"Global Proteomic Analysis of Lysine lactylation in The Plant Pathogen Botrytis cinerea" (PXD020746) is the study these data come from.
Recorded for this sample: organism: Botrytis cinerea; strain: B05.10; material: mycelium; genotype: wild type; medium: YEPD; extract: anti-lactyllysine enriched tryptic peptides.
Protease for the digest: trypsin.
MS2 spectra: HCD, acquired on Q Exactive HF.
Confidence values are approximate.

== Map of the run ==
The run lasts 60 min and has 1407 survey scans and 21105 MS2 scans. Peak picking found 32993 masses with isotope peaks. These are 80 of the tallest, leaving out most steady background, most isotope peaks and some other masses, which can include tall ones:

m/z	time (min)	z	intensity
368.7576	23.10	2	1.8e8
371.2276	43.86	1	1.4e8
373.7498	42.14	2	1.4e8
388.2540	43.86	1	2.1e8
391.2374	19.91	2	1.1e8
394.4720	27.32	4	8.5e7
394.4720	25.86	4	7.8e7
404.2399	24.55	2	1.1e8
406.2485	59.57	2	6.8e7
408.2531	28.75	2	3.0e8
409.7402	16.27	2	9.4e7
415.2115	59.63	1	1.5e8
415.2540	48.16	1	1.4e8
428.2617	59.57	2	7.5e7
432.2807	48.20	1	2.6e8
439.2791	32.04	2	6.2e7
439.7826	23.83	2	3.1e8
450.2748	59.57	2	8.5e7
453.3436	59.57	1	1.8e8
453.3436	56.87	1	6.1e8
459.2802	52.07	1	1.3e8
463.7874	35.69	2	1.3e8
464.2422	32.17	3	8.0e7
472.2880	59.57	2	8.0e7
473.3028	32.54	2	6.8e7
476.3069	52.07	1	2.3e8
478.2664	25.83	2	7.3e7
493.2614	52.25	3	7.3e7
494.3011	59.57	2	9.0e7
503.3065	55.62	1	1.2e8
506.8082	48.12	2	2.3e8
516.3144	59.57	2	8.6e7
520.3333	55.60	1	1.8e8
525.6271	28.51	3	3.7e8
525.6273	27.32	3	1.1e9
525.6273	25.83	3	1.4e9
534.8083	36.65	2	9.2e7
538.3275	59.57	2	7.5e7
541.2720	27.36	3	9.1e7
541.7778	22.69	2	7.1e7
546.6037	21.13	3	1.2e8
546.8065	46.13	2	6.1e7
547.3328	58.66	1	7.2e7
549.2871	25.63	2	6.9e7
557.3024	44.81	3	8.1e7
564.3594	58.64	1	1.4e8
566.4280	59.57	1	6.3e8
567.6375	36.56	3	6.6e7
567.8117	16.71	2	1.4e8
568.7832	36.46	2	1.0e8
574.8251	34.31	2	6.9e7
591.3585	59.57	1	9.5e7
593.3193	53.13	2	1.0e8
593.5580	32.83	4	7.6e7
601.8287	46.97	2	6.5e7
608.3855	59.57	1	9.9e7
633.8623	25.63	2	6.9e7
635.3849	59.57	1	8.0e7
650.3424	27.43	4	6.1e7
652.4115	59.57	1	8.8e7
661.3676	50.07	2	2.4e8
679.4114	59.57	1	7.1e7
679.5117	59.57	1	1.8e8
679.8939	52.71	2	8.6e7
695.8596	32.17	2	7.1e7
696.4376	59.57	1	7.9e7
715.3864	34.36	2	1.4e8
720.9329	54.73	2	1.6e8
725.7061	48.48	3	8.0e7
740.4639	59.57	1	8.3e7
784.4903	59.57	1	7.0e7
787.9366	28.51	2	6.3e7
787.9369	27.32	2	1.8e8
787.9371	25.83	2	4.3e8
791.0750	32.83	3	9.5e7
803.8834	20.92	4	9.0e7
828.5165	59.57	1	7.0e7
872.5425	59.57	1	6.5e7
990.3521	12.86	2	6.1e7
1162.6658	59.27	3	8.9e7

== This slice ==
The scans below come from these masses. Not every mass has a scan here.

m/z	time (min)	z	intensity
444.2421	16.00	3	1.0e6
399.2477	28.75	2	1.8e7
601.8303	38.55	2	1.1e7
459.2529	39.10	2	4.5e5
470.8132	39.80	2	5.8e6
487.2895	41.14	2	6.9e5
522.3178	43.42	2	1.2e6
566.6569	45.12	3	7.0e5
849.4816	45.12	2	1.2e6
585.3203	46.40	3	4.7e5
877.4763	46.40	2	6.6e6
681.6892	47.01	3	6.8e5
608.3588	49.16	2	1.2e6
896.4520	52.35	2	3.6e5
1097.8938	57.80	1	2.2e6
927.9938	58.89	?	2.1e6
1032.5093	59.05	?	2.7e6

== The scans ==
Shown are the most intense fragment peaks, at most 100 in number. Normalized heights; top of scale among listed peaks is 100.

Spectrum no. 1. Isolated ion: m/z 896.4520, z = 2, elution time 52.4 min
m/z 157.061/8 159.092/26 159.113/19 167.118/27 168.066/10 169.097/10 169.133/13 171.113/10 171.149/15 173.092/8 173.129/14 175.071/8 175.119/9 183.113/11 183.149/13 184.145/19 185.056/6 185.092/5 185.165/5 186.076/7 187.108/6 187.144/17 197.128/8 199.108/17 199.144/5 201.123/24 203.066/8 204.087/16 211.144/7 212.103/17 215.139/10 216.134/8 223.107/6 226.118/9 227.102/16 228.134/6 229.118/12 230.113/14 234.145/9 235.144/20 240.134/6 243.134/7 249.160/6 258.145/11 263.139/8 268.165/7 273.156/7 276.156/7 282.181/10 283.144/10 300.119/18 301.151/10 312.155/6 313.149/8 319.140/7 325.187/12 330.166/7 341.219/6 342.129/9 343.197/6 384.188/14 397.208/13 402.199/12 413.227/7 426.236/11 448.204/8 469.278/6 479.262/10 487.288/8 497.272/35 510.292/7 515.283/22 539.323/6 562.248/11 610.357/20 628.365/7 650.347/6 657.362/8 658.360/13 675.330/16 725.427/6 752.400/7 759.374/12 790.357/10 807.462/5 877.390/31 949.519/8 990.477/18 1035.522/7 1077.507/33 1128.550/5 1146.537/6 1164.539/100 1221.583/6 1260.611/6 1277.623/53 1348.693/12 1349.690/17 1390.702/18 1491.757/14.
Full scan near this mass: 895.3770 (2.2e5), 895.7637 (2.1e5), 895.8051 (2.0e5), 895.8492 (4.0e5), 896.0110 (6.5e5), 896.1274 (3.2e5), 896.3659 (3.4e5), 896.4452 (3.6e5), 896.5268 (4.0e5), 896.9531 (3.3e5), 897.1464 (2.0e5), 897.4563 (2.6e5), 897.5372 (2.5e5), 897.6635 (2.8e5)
Candidates: {"ATGATLISSLSDLNGDEK": 0.99}
Interpreted peaks: int SS-H2O = 157.06, b2 = 173.09, int IS-CO = 173.13, int SS = 175.07, int IS-H2O = 183.11, int SD-H2O = 185.06, int TL-CO = 187.14, int TL-H2O = 197.13, int IS = 201.12, int SD = 203.07, b3-H2O = 212.10, int TL = 215.14, int LN = 228.13, int DL = 229.12, b3 = 230.11, y2-H2O = 258.15, a4 = 273.16, y2 = 276.16, b4-H2O = 283.14, b4 = 301.15, int GATL = 343.20, b5-H2O = 384.19, b5 = 402.20, y4 = 448.20, a6 = 487.29, b6-H2O = 497.27, b6 = 515.28, y5 = 562.25, b7-H2O = 610.36, b7 = 628.37, y6 = 675.33, y7 = 790.36, y8 = 877.39, y9 = 990.48, y10 = 1077.51, y11-H2O = 1146.54, y11 = 1164.54, y12 = 1277.62, y13 = 1390.70, y14 = 1491.76

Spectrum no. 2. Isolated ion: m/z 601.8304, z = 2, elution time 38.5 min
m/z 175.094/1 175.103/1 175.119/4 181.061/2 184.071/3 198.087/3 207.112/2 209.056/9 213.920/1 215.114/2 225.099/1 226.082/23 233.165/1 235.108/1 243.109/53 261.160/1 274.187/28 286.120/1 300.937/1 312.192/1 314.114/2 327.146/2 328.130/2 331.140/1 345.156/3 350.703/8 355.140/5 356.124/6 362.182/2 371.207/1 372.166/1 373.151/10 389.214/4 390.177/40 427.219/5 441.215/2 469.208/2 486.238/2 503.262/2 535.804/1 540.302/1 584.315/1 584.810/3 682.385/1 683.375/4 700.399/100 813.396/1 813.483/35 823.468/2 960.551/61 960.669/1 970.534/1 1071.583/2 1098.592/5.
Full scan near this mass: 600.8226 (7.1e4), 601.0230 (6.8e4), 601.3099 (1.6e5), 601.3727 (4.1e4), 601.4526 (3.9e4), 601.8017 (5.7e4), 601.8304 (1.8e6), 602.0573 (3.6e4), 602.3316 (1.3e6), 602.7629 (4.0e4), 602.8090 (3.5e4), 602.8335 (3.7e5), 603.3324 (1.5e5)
Candidates: {"NQFLPK(+86.04)DVR": 0.90}
Interpreted peaks: y1 = 175.12, a2 = 215.11, b2-H2O = 225.10, b2-NH3 = 226.08, int FL-CO = 233.17, b2 = 243.11, int FL = 261.16, y2 = 274.19, int PK(+86.04) = 312.19, y5++ = 350.70, a3 = 362.18, y3-H2O = 371.21, b3-H2O = 372.17, b3-NH3 = 373.15, y3 = 389.21, b3 = 390.18, int PK(+86.04)D = 427.22, b4-NH3 = 486.24, b4 = 503.26, y8-H2O++ = 535.80, int LPK(+86.04)D = 540.30, y5-H2O = 682.39, y5-NH3 = 683.38, y5 = 700.40, y6 = 813.48, y7 = 960.55, y8-NH3 = 1071.58

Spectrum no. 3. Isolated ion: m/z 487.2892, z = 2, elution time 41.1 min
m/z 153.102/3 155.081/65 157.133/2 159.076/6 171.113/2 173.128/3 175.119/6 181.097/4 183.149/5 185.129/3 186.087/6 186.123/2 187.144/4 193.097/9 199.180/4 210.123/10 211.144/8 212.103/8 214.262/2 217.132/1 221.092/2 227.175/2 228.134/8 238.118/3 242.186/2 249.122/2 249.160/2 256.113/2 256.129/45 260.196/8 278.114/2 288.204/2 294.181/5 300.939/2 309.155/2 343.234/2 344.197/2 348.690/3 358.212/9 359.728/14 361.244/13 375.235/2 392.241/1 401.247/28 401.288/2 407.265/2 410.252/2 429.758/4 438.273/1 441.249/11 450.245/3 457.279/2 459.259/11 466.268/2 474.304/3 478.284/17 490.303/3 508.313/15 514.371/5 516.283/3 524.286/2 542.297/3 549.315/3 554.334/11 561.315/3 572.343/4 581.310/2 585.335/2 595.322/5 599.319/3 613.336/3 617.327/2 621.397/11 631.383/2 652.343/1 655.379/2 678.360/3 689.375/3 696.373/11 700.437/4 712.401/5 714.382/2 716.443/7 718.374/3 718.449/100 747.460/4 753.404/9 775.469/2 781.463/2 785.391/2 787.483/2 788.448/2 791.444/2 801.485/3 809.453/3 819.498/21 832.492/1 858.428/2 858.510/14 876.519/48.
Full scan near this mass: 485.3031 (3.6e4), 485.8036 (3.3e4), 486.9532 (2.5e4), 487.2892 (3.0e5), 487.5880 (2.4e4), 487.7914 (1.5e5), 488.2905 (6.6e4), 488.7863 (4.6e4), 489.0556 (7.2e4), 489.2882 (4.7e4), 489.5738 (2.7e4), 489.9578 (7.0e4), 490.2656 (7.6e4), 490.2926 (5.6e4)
Candidates: {"PGTPLFTIK": 0.99}
Interpreted peaks: b2 = 155.08, int GT = 159.08, int PL-CO = 183.15, int PL = 211.14, a3 = 228.13, b3-H2O = 238.12, y2-H2O = 242.19, int FT = 249.12, b3 = 256.13, y2 = 260.20, y3-H2O = 343.23, int PLF = 358.21, y6++ = 359.73, y3 = 361.24, y7-H2O++ = 401.25, y7++ = 410.25, y8-H2O++ = 429.76, a5 = 438.27, int TPLF = 459.26, b5 = 466.27, prec-H2O++ = 478.28, y4-H2O = 490.30, y4 = 508.31, int PLFTI = 572.34, a6 = 585.34, b6-H2O = 595.32, b6 = 613.34, y5 = 621.40, b7-H2O = 696.37, y6-H2O = 700.44, b7 = 714.38, y6 = 718.45, y7-H2O = 801.49, b8-H2O = 809.45, y7 = 819.50, y8-H2O = 858.51, y8 = 876.52

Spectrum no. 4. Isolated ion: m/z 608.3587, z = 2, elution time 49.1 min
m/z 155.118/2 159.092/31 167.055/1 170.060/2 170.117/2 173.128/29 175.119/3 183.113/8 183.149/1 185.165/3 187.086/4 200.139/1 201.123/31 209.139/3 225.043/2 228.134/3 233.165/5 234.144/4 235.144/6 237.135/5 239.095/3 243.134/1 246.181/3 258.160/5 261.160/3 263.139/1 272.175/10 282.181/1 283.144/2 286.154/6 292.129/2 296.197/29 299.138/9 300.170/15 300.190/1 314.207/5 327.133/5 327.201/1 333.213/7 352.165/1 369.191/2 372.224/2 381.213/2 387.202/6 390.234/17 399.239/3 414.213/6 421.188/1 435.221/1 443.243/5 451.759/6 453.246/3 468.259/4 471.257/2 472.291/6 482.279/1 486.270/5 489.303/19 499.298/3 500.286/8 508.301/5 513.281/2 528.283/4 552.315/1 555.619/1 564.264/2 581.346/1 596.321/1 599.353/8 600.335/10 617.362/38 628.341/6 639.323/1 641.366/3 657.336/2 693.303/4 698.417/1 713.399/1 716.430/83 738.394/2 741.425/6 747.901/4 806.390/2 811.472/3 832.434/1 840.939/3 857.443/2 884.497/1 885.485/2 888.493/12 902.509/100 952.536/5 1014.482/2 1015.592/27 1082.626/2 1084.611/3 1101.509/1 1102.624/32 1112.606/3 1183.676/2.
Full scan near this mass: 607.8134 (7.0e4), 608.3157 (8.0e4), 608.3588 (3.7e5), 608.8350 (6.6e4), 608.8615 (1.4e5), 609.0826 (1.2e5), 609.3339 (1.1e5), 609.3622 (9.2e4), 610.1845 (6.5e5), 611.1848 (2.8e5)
Candidates: {"ISIWVQVGSVK": 0.99}
Interpreted peaks: imm W = 159.09, a2 = 173.13, b2-H2O = 183.11, int VQ-CO = 200.14, b2 = 201.12, int VQ = 228.13, y2 = 246.18, int WV-CO = 258.16, int IW-CO = 272.18, int WV = 286.15, b3-H2O = 296.20, int IW = 300.17, b3 = 314.21, int VQV = 327.20, y3 = 333.21, int SIW-H2O = 369.19, y4-H2O = 372.22, int SIW = 387.20, y4 = 390.23, int IWV = 399.24, int WVQ = 414.21, y8-NH3++ = 443.24, y8++ = 451.76, a4 = 472.29, b4-H2O = 482.28, int SIWV = 486.27, y5 = 489.30, y9-H2O++ = 499.30, b4 = 500.29, y9++ = 508.30, int WVQV = 513.28, b5-H2O = 581.35, b5 = 599.35, y6-NH3 = 600.34, y6 = 617.36, y7-H2O = 698.42, y7 = 716.43, y8-H2O = 884.50, y8-NH3 = 885.49, y8 = 902.51, y9 = 1015.59, y10-H2O = 1084.61, y10 = 1102.62

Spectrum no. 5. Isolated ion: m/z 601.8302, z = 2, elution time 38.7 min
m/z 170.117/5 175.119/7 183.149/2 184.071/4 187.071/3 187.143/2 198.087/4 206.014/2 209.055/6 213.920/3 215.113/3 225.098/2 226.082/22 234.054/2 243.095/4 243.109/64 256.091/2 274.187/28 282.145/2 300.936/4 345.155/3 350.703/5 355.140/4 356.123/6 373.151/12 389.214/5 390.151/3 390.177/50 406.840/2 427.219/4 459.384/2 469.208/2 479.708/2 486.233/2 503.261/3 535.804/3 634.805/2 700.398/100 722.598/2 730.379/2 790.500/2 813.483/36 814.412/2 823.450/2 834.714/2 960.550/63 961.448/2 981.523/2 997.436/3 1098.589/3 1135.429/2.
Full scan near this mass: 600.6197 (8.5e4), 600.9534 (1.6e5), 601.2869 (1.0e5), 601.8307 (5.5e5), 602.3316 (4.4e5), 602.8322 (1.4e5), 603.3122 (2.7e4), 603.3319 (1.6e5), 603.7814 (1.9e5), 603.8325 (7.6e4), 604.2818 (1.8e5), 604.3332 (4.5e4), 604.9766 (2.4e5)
The same precursor as scan 2 and at about the same time. Shared peaks include that scan's b4, y1, y2, y3, y5, y5++, y6 and y7.
Candidates: {"NQFLPK(+86.04)DVR": 0.90}
Interpreted peaks: y1 = 175.12, a2 = 215.11, b2-H2O = 225.10, b2-NH3 = 226.08, b2 = 243.11, y2 = 274.19, y5++ = 350.70, b3-NH3 = 373.15, y3 = 389.21, b3 = 390.18, int PK(+86.04)D = 427.22, b4-NH3 = 486.23, b4 = 503.26, y8-H2O++ = 535.80, y5 = 700.40, y6 = 813.48, y7 = 960.55

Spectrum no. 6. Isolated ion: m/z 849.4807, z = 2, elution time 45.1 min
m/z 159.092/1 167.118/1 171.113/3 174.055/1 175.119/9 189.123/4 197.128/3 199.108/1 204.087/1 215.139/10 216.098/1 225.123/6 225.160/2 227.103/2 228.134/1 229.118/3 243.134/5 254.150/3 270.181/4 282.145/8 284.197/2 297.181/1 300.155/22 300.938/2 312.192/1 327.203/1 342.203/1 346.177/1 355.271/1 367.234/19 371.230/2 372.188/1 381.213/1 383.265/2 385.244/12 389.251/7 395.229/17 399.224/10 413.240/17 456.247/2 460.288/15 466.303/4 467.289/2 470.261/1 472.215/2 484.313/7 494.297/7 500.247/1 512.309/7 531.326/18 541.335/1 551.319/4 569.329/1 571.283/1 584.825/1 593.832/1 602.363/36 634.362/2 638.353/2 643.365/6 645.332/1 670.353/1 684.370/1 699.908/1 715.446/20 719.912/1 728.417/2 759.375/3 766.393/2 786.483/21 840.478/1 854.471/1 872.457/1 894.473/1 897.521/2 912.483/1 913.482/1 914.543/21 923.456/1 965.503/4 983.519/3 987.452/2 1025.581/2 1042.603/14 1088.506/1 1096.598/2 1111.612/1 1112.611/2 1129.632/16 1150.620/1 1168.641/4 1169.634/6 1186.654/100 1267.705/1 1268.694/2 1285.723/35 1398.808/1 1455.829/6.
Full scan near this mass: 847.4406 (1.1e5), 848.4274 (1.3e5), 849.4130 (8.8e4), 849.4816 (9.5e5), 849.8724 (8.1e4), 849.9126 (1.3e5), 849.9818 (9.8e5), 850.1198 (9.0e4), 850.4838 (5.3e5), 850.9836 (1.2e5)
Candidates: {"EIGLVGSQQAIAAAK(+86.04)R": 0.90}
Interpreted peaks: int IG = 171.11, y1 = 175.12, a2 = 215.14, int SQ = 216.10, b2-H2O = 225.12, b2 = 243.13, int GLV = 270.18, b3-H2O = 282.15, int IGL = 284.20, b3 = 300.16, int GLVG = 327.20, int VGSQ = 372.19, int IGLV = 383.27, a4 = 385.24, y2 = 389.25, b4-H2O = 395.23, b4 = 413.24, y3 = 460.29, a5 = 484.31, b5-H2O = 494.30, b5 = 512.31, y4 = 531.33, a6 = 541.34, b6-H2O = 551.32, b6 = 569.33, y11-H2O++ = 584.83, y11++ = 593.83, y5 = 602.36, y12-H2O++ = 634.36, b7-H2O = 638.35, y12++ = 643.37, y13++ = 699.91, y6 = 715.45, y14-NH3++ = 719.91, y14++ = 728.42, y7 = 786.48, prec-H2O++ = 840.48, b9-H2O = 894.47, y8-NH3 = 897.52, b9 = 912.48, b9 iso1 = 913.48, y8 = 914.54, b10-H2O = 965.50, b10 = 983.52, y9-NH3 = 1025.58, y9 = 1042.60, b11 = 1096.60, y10-NH3 = 1112.61, y10 = 1129.63, b12-NH3 = 1150.62, y11-H2O = 1168.64, y11-NH3 = 1169.63, y11 = 1186.65, y12-H2O = 1267.71, y12-NH3 = 1268.69, y12 = 1285.72, y13 = 1398.81, y14 = 1455.83

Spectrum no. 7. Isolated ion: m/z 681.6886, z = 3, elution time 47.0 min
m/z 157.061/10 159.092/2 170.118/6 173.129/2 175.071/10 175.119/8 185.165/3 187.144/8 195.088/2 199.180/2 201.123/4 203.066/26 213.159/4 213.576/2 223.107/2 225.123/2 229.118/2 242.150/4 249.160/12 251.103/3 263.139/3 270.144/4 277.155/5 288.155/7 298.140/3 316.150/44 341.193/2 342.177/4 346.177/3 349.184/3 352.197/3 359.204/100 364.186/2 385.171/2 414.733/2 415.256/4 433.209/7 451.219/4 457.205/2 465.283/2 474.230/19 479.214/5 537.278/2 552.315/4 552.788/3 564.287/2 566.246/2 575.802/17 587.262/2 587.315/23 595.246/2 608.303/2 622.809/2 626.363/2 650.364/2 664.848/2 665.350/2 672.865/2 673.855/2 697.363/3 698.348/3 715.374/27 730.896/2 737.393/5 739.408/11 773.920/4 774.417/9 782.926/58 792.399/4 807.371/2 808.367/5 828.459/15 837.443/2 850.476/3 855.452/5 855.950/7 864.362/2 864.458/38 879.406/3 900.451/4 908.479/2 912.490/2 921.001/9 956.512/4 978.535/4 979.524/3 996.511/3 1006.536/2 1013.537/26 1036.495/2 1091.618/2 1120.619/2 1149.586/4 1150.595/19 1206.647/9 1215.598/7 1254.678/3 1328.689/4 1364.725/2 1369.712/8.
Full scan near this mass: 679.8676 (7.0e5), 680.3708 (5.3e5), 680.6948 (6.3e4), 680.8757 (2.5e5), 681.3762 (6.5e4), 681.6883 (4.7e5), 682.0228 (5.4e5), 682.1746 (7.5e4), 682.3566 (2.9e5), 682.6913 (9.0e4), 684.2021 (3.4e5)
Candidates: {"SDLYSLK(+86.04)HGQLQIDPSR": 0.90}
Interpreted peaks: int SL-CO = 173.13, a2 = 175.07, y1 = 175.12, int HG = 195.09, int SL = 201.12, b2 = 203.07, int YS-CO = 223.11, int DL = 229.12, int QL = 242.15, int LY-CO = 249.16, int YS = 251.10, int LY = 277.16, a3 = 288.16, b3-H2O = 298.14, b3 = 316.15, y3-H2O = 341.19, y3-NH3 = 342.18, int LYS-H2O = 346.18, y6-H2O++ = 349.18, int K(+86.04)H = 352.20, y3 = 359.20, int LYS = 364.19, y7++ = 414.73, int SLK(+86.04) = 415.26, a4 = 451.22, y4-NH3 = 457.21, int LK(+86.04)H = 465.28, y4 = 474.23, b4 = 479.21, int K(+86.04)HGQ = 537.28, int SLK(+86.04)H = 552.32, b5 = 566.25, y10++ = 575.80, y5 = 587.32, b10++ = 608.30, b11++ = 664.85, b11++ iso1 = 665.35, y6-H2O = 697.36, y6-NH3 = 698.35, y6 = 715.37, y12-NH3++ = 730.90, y12++ = 739.41, y13-H2O++ = 773.92, y13-NH3++ = 774.42, y13++ = 782.93, y7 = 828.46, y14-H2O++ = 855.45, y14-NH3++ = 855.95, y14++ = 864.46, y15-NH3++ = 912.49, y15++ = 921.00, y8 = 956.51, y9-NH3 = 996.51, y9 = 1013.54, y10 = 1150.60, b10 = 1215.60, b11 = 1328.69, y11 = 1364.73

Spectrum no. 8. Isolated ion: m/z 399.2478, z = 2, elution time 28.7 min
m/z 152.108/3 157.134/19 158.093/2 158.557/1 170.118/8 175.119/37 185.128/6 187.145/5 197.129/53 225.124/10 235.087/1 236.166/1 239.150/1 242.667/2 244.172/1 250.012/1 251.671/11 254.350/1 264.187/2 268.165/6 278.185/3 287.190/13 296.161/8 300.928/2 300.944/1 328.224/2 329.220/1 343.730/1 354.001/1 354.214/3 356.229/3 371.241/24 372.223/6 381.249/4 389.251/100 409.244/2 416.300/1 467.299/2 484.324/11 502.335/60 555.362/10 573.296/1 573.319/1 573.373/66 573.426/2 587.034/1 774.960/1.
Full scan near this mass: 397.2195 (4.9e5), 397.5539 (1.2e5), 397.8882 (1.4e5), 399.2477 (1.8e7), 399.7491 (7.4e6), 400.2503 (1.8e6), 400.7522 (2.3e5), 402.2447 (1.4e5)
Candidates: {"(-17.03)-QLAITLR": 0.95}
Interpreted peaks: int LA-CO = 157.13, y1-NH3 = 158.09, y1 = 175.12, int LA = 185.13, a2 = 197.13, b2 = 225.12, y4-H2O++ = 242.67, y4++ = 251.67, a3 = 268.17, y5-H2O++ = 278.19, y5++ = 287.19, b3 = 296.16, int ITL = 328.22, y6++ = 343.73, y3-H2O = 371.24, y3-NH3 = 372.22, a4 = 381.25, y3 = 389.25, b4 = 409.24, y4-H2O = 484.32, y4 = 502.34, y5-H2O = 555.36, y5 = 573.37

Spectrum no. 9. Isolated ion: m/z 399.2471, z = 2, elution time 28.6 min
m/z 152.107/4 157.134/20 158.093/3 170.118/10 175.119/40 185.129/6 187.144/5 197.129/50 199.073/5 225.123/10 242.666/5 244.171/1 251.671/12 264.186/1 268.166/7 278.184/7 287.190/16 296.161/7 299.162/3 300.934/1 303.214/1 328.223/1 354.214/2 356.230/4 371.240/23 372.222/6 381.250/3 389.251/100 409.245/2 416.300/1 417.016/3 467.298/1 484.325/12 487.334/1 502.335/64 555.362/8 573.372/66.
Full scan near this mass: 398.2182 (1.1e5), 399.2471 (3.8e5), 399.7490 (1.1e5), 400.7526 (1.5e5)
Same precursor as scan 8 and at about the same time. The peaks in common include that scan's b3, b4, y1, y3, y4, y4++, y5 and y5++.
Candidates: {"(-17.03)-QLAITLR": 0.90}
Interpreted peaks: int LA-CO = 157.13, y1-NH3 = 158.09, y1 = 175.12, int LA = 185.13, a2 = 197.13, b2 = 225.12, y4-H2O++ = 242.67, y4++ = 251.67, a3 = 268.17, y5-H2O++ = 278.18, y5++ = 287.19, b3 = 296.16, int ITL = 328.22, y3-H2O = 371.24, y3-NH3 = 372.22, a4 = 381.25, y3 = 389.25, b4 = 409.25, y4-H2O = 484.33, y4 = 502.34, y5-H2O = 555.36, y5 = 573.37

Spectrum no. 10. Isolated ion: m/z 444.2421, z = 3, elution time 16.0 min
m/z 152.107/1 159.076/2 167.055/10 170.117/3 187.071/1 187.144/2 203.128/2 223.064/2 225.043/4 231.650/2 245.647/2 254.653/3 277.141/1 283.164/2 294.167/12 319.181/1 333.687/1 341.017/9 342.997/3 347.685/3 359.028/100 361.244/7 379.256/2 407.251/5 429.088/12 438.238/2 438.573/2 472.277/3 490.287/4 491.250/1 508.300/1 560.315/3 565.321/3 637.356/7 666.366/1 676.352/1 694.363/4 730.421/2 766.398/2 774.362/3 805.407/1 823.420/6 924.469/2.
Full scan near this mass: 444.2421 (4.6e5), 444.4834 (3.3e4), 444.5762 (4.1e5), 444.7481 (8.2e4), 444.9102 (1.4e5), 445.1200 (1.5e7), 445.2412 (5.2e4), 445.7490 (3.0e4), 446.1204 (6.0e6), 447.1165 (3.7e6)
Candidates: {"RHLTGEFEK(+86.04)K": 0.90}
Interpreted peaks: y3++ = 245.65, b4++ = 254.65, b2-NH3 = 277.14, b5++ = 283.16, b2 = 294.17, y4++ = 319.18, b6++ = 347.69, y2 = 361.24, a3 = 379.26, b3 = 407.25, prec-H2O+++ = 438.24, prec-H2O+++ iso1 = 438.57, y3-H2O = 472.28, y3 = 490.29, int FEK(+86.04) = 491.25, b4 = 508.30, b5 = 565.32, y4 = 637.36, a6 = 666.37, b6-H2O = 676.35, b6 = 694.36, y5 = 766.40, y6-H2O = 805.41, y6 = 823.42, y7 = 924.47

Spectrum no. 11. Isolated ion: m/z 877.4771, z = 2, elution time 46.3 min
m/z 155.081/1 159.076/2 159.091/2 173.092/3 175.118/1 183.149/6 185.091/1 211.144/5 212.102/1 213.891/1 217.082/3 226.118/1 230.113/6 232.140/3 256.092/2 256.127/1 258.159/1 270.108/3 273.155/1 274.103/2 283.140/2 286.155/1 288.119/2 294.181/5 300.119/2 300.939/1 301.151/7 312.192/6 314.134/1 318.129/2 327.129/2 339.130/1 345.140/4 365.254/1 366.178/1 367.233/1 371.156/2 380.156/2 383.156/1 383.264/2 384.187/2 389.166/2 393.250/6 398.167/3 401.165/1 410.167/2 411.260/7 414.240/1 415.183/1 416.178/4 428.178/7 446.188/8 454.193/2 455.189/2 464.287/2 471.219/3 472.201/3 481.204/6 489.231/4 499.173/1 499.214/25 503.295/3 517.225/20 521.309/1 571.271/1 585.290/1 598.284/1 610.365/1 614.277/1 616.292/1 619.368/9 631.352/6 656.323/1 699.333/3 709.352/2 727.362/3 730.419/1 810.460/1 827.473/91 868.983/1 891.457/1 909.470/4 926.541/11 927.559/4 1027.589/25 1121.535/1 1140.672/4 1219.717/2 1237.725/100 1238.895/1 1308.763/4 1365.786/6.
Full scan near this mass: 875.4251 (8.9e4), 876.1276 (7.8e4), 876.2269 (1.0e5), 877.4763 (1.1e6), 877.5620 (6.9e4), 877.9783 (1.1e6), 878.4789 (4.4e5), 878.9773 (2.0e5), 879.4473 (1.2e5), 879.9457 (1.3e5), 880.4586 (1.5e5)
Candidates: {"ATDTGAPITVPVGAGTLGR": 0.99}
Interpreted peaks: b2-H2O = 155.08, int TG = 159.08, b2 = 173.09, y1 = 175.12, int PI-CO = 183.15, int PI = 211.14, int TGA-H2O = 212.10, int TD = 217.08, int GAP = 226.12, int TGA = 230.11, y2 = 232.14, int DTG-H2O = 256.09, b3-H2O = 270.11, int DTG = 274.10, b3 = 288.12, int PIT-H2O = 294.18, int TDT-H2O = 300.12, int PIT = 312.19, int TDT = 318.13, int DTGA = 345.14, b4-H2O = 371.16, b4 = 389.17, int PITV = 411.26, y9++ = 414.24, b5-H2O = 428.18, b5 = 446.19, a6 = 489.23, b6-H2O = 499.21, y5 = 503.30, b6 = 517.23, y13-H2O++ = 610.37, b7 = 614.28, y13++ = 619.37, y7 = 631.35, b8-H2O = 709.35, b8 = 727.36, y8 = 730.42, y9 = 827.47, b10-H2O = 909.47, y10 = 926.54, y11 = 1027.59, y12 = 1140.67, y13-H2O = 1219.72, y13 = 1237.73, y14 = 1308.76, y15 = 1365.79

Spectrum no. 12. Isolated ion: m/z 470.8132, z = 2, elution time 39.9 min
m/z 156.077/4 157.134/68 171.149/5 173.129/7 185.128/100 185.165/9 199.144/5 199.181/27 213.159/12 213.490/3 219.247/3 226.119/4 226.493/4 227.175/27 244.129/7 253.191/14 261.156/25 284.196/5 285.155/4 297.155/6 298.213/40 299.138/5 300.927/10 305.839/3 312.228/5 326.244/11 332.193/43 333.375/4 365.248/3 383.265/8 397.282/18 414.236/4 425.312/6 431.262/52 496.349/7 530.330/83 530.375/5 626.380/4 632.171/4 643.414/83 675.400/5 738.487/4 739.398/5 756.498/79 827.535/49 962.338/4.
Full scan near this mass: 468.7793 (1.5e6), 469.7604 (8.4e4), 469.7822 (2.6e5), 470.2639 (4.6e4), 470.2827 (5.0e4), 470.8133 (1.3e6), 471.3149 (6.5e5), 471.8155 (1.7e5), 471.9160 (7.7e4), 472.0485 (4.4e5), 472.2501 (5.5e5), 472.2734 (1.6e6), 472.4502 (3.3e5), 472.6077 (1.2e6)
Candidates: {"IAILVVANK": 0.99}
Interpreted peaks: a2 = 157.13, int VV-CO = 171.15, b2 = 185.13, int LV-CO = 185.17, int VV = 199.14, int IL-CO = 199.18, int LV = 213.16, int IL = 227.18, y2-NH3 = 244.13, y2 = 261.16, int VAN = 285.16, b3 = 298.21, int LVV = 312.23, int ILV = 326.24, y3 = 332.19, int LVVA = 383.27, int AILV = 397.28, y4-NH3 = 414.24, int ILVV = 425.31, y4 = 431.26, y5 = 530.33, y6 = 643.41, y7 = 756.50, y8 = 827.54

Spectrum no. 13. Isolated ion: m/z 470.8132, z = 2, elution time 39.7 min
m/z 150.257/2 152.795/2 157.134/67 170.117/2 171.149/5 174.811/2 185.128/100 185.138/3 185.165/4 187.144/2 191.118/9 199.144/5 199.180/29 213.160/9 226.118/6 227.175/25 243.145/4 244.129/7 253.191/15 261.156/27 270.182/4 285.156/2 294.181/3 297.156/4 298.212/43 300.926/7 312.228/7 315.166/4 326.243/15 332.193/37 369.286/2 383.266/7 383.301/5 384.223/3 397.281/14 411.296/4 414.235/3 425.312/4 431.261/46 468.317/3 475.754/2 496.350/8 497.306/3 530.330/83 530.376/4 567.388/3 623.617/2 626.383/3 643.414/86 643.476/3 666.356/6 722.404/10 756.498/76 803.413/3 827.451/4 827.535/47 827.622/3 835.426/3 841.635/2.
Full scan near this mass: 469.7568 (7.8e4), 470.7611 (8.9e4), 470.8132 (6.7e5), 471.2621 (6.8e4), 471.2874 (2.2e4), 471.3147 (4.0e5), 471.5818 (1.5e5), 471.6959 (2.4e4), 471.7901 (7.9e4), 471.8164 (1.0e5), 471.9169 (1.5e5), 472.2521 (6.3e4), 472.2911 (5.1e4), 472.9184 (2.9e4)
The same precursor as scan 12 and at about the same time. The peaks in common include that scan's b3, y2, y3, y4, y5, y6, y7 and y8.
Candidates: {"IAILVVANK": 0.99}
Interpreted peaks: a2 = 157.13, int VV-CO = 171.15, b2 = 185.13, int LV-CO = 185.17, int VV = 199.14, int IL-CO = 199.18, int LV = 213.16, int IL = 227.18, y2-H2O = 243.15, y2-NH3 = 244.13, y2 = 261.16, int VVA = 270.18, int VAN = 285.16, b3 = 298.21, int LVV = 312.23, y3-NH3 = 315.17, int ILV = 326.24, y3 = 332.19, int LVVA = 383.27, a4 = 383.30, int VVAN = 384.22, int AILV = 397.28, b4 = 411.30, y4-NH3 = 414.24, int ILVV = 425.31, y4 = 431.26, y5 = 530.33, y6-NH3 = 626.38, y6 = 643.41, y7 = 756.50, y8 = 827.54

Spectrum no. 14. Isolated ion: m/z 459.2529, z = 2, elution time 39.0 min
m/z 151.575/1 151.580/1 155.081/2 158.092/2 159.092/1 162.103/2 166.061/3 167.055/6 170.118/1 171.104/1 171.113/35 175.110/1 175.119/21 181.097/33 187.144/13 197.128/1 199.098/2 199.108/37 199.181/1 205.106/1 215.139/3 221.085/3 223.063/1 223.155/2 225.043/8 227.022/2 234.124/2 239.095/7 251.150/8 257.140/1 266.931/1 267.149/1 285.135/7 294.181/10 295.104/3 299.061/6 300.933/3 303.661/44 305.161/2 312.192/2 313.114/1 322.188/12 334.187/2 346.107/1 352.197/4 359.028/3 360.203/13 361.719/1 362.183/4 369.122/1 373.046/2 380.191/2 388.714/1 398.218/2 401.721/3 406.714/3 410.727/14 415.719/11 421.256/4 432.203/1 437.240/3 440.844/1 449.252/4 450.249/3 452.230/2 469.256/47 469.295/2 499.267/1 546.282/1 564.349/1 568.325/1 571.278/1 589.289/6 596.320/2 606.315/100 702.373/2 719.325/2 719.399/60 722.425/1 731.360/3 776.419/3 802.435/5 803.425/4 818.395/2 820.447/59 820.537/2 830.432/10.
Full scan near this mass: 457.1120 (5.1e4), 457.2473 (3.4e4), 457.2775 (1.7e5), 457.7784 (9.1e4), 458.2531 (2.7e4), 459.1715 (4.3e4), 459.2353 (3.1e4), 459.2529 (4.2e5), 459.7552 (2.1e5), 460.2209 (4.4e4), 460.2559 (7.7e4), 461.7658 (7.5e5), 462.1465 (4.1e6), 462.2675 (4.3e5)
Candidates: {"PTIHFFR": 0.99}
Interpreted peaks: y1-NH3 = 158.09, a2 = 171.11, y1 = 175.12, b2-H2O = 181.10, int TI-CO = 187.14, int TI-H2O = 197.13, b2 = 199.11, int TI = 215.14, int IH-CO = 223.16, int IH = 251.15, int HF-CO = 257.14, int HF = 285.14, b3-H2O = 294.18, y4++ = 303.66, y2-NH3 = 305.16, b3 = 312.19, y2 = 322.19, int TIH-H2O = 334.19, int TIH = 352.20, y5++ = 360.20, int IHF = 398.22, y6-H2O++ = 401.72, y6++ = 410.73, a4 = 421.26, int HFF = 432.20, b4 = 449.25, prec-H2O++ = 450.25, y3-NH3 = 452.23, y3 = 469.26, int TIHF = 499.27, a5 = 568.33, y4-NH3 = 589.29, b5 = 596.32, y4 = 606.32, y5-NH3 = 702.37, y5 = 719.40, y6-H2O = 802.44, y6-NH3 = 803.43, y6 = 820.45

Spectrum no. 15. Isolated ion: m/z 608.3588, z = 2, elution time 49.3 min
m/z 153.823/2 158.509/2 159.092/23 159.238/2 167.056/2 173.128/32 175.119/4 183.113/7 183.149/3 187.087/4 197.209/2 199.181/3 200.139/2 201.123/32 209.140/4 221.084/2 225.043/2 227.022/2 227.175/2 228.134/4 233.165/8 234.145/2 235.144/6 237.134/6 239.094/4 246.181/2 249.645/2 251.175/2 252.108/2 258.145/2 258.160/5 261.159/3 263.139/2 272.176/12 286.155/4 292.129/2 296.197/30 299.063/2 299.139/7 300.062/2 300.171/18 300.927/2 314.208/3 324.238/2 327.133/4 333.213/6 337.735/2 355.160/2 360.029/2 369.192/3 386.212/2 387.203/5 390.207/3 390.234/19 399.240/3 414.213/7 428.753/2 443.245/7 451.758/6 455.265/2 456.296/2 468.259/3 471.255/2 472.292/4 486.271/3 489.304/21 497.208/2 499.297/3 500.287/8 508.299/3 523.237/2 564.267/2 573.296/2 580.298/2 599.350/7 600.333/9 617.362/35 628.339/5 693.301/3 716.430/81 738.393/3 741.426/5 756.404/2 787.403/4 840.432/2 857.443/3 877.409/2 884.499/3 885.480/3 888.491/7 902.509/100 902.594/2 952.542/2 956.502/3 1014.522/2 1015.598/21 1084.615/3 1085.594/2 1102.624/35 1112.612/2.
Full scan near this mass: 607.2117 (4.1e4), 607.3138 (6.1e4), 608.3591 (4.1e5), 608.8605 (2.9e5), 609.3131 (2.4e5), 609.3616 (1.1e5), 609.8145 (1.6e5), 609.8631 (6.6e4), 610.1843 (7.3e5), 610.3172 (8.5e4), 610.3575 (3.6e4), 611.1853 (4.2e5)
The same precursor as scan 4 and at about the same time. Recurring here: scan 4's y5, y6, y7, y8, y8++, y9, y9++ and y10.
Candidates: {"ISIWVQVGSVK": 0.99}
Interpreted peaks: imm W = 159.09, a2 = 173.13, b2-H2O = 183.11, int VQ-CO = 200.14, b2 = 201.12, int VQ = 228.13, y2 = 246.18, int WV-CO = 258.16, int IW-CO = 272.18, int WV = 286.16, b3-H2O = 296.20, int IW = 300.17, b3 = 314.21, y3 = 333.21, int SIW-H2O = 369.19, int SIW = 387.20, y4 = 390.23, int IWV = 399.24, int WVQ = 414.21, y8-NH3++ = 443.25, y8++ = 451.76, a4 = 472.29, int SIWV = 486.27, y5 = 489.30, y9-H2O++ = 499.30, b4 = 500.29, y9++ = 508.30, b5 = 599.35, y6-NH3 = 600.33, y6 = 617.36, y7 = 716.43, y8-H2O = 884.50, y8-NH3 = 885.48, y8 = 902.51, y9 = 1015.60, y10-H2O = 1084.62, y10-NH3 = 1085.59, y10 = 1102.62
Another precursor seems to contribute: YYFIEINPR (2+), giving y1 = 175.12, b2 = 327.13, y3 = 386.21, y5 = 628.34, y6 = 741.43, y7 = 888.49

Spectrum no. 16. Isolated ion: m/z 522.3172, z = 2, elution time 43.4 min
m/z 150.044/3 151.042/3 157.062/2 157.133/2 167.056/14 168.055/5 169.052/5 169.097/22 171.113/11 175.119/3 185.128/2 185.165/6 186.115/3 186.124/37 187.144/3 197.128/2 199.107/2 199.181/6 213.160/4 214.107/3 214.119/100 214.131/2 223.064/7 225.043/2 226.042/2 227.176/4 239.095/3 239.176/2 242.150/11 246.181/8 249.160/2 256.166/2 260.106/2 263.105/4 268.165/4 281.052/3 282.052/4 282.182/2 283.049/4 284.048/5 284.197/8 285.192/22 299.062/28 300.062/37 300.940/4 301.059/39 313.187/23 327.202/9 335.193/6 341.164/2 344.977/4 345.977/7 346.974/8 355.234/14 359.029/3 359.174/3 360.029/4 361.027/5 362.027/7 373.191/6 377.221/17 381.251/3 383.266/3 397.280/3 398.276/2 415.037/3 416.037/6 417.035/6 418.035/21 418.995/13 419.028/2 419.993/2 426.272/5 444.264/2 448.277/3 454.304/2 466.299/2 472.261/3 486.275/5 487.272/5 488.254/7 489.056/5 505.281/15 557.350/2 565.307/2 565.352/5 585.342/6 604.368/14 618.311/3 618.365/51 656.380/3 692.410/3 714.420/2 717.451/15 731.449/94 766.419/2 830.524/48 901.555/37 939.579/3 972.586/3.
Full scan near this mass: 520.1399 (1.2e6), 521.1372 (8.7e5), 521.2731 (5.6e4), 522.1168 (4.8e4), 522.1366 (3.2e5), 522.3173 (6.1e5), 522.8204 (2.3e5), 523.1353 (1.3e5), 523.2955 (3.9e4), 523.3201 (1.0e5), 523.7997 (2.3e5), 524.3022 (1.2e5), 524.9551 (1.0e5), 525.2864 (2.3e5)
Candidates: {"AAAVILQMVK": 0.99}
Interpreted peaks: int AV = 171.11, int VI-CO = 185.17, a3 = 186.12, int IL-CO = 199.18, int VI = 213.16, b3 = 214.12, int IL = 227.18, int LQ = 242.15, y2 = 246.18, int QM = 260.11, int AVI = 284.20, a4 = 285.19, b4 = 313.19, int ILQ = 355.23, int QMV = 359.17, int LQM = 373.19, y3 = 377.22, int AVIL = 397.28, a5 = 398.28, b5 = 426.27, int VILQ = 454.30, int LQMV = 472.26, int ILQM = 486.28, y4-H2O = 487.27, y4-NH3 = 488.25, y4 = 505.28, y5 = 618.37, y6-NH3 = 714.42, y6 = 731.45, y7 = 830.52, y8 = 901.56, y9 = 972.59

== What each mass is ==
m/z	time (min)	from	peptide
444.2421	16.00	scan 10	RHLTGEFEK(+86.04)K
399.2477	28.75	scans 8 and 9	(-17.03)-QLAITLR
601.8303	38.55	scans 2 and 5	NQFLPK(+86.04)DVR
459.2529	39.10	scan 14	PTIHFFR
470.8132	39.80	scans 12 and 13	IAILVVANK
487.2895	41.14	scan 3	PGTPLFTIK
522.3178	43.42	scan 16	AAAVILQMVK
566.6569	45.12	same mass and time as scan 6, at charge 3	EIGLVGSQQAIAAAK(+86.04)R
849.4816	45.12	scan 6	EIGLVGSQQAIAAAK(+86.04)R
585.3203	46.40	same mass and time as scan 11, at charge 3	ATDTGAPITVPVGAGTLGR
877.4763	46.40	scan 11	ATDTGAPITVPVGAGTLGR
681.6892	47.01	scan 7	SDLYSLK(+86.04)HGQLQIDPSR
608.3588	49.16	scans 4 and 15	ISIWVQVGSVK
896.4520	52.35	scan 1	ATGATLISSLSDLNGDEK
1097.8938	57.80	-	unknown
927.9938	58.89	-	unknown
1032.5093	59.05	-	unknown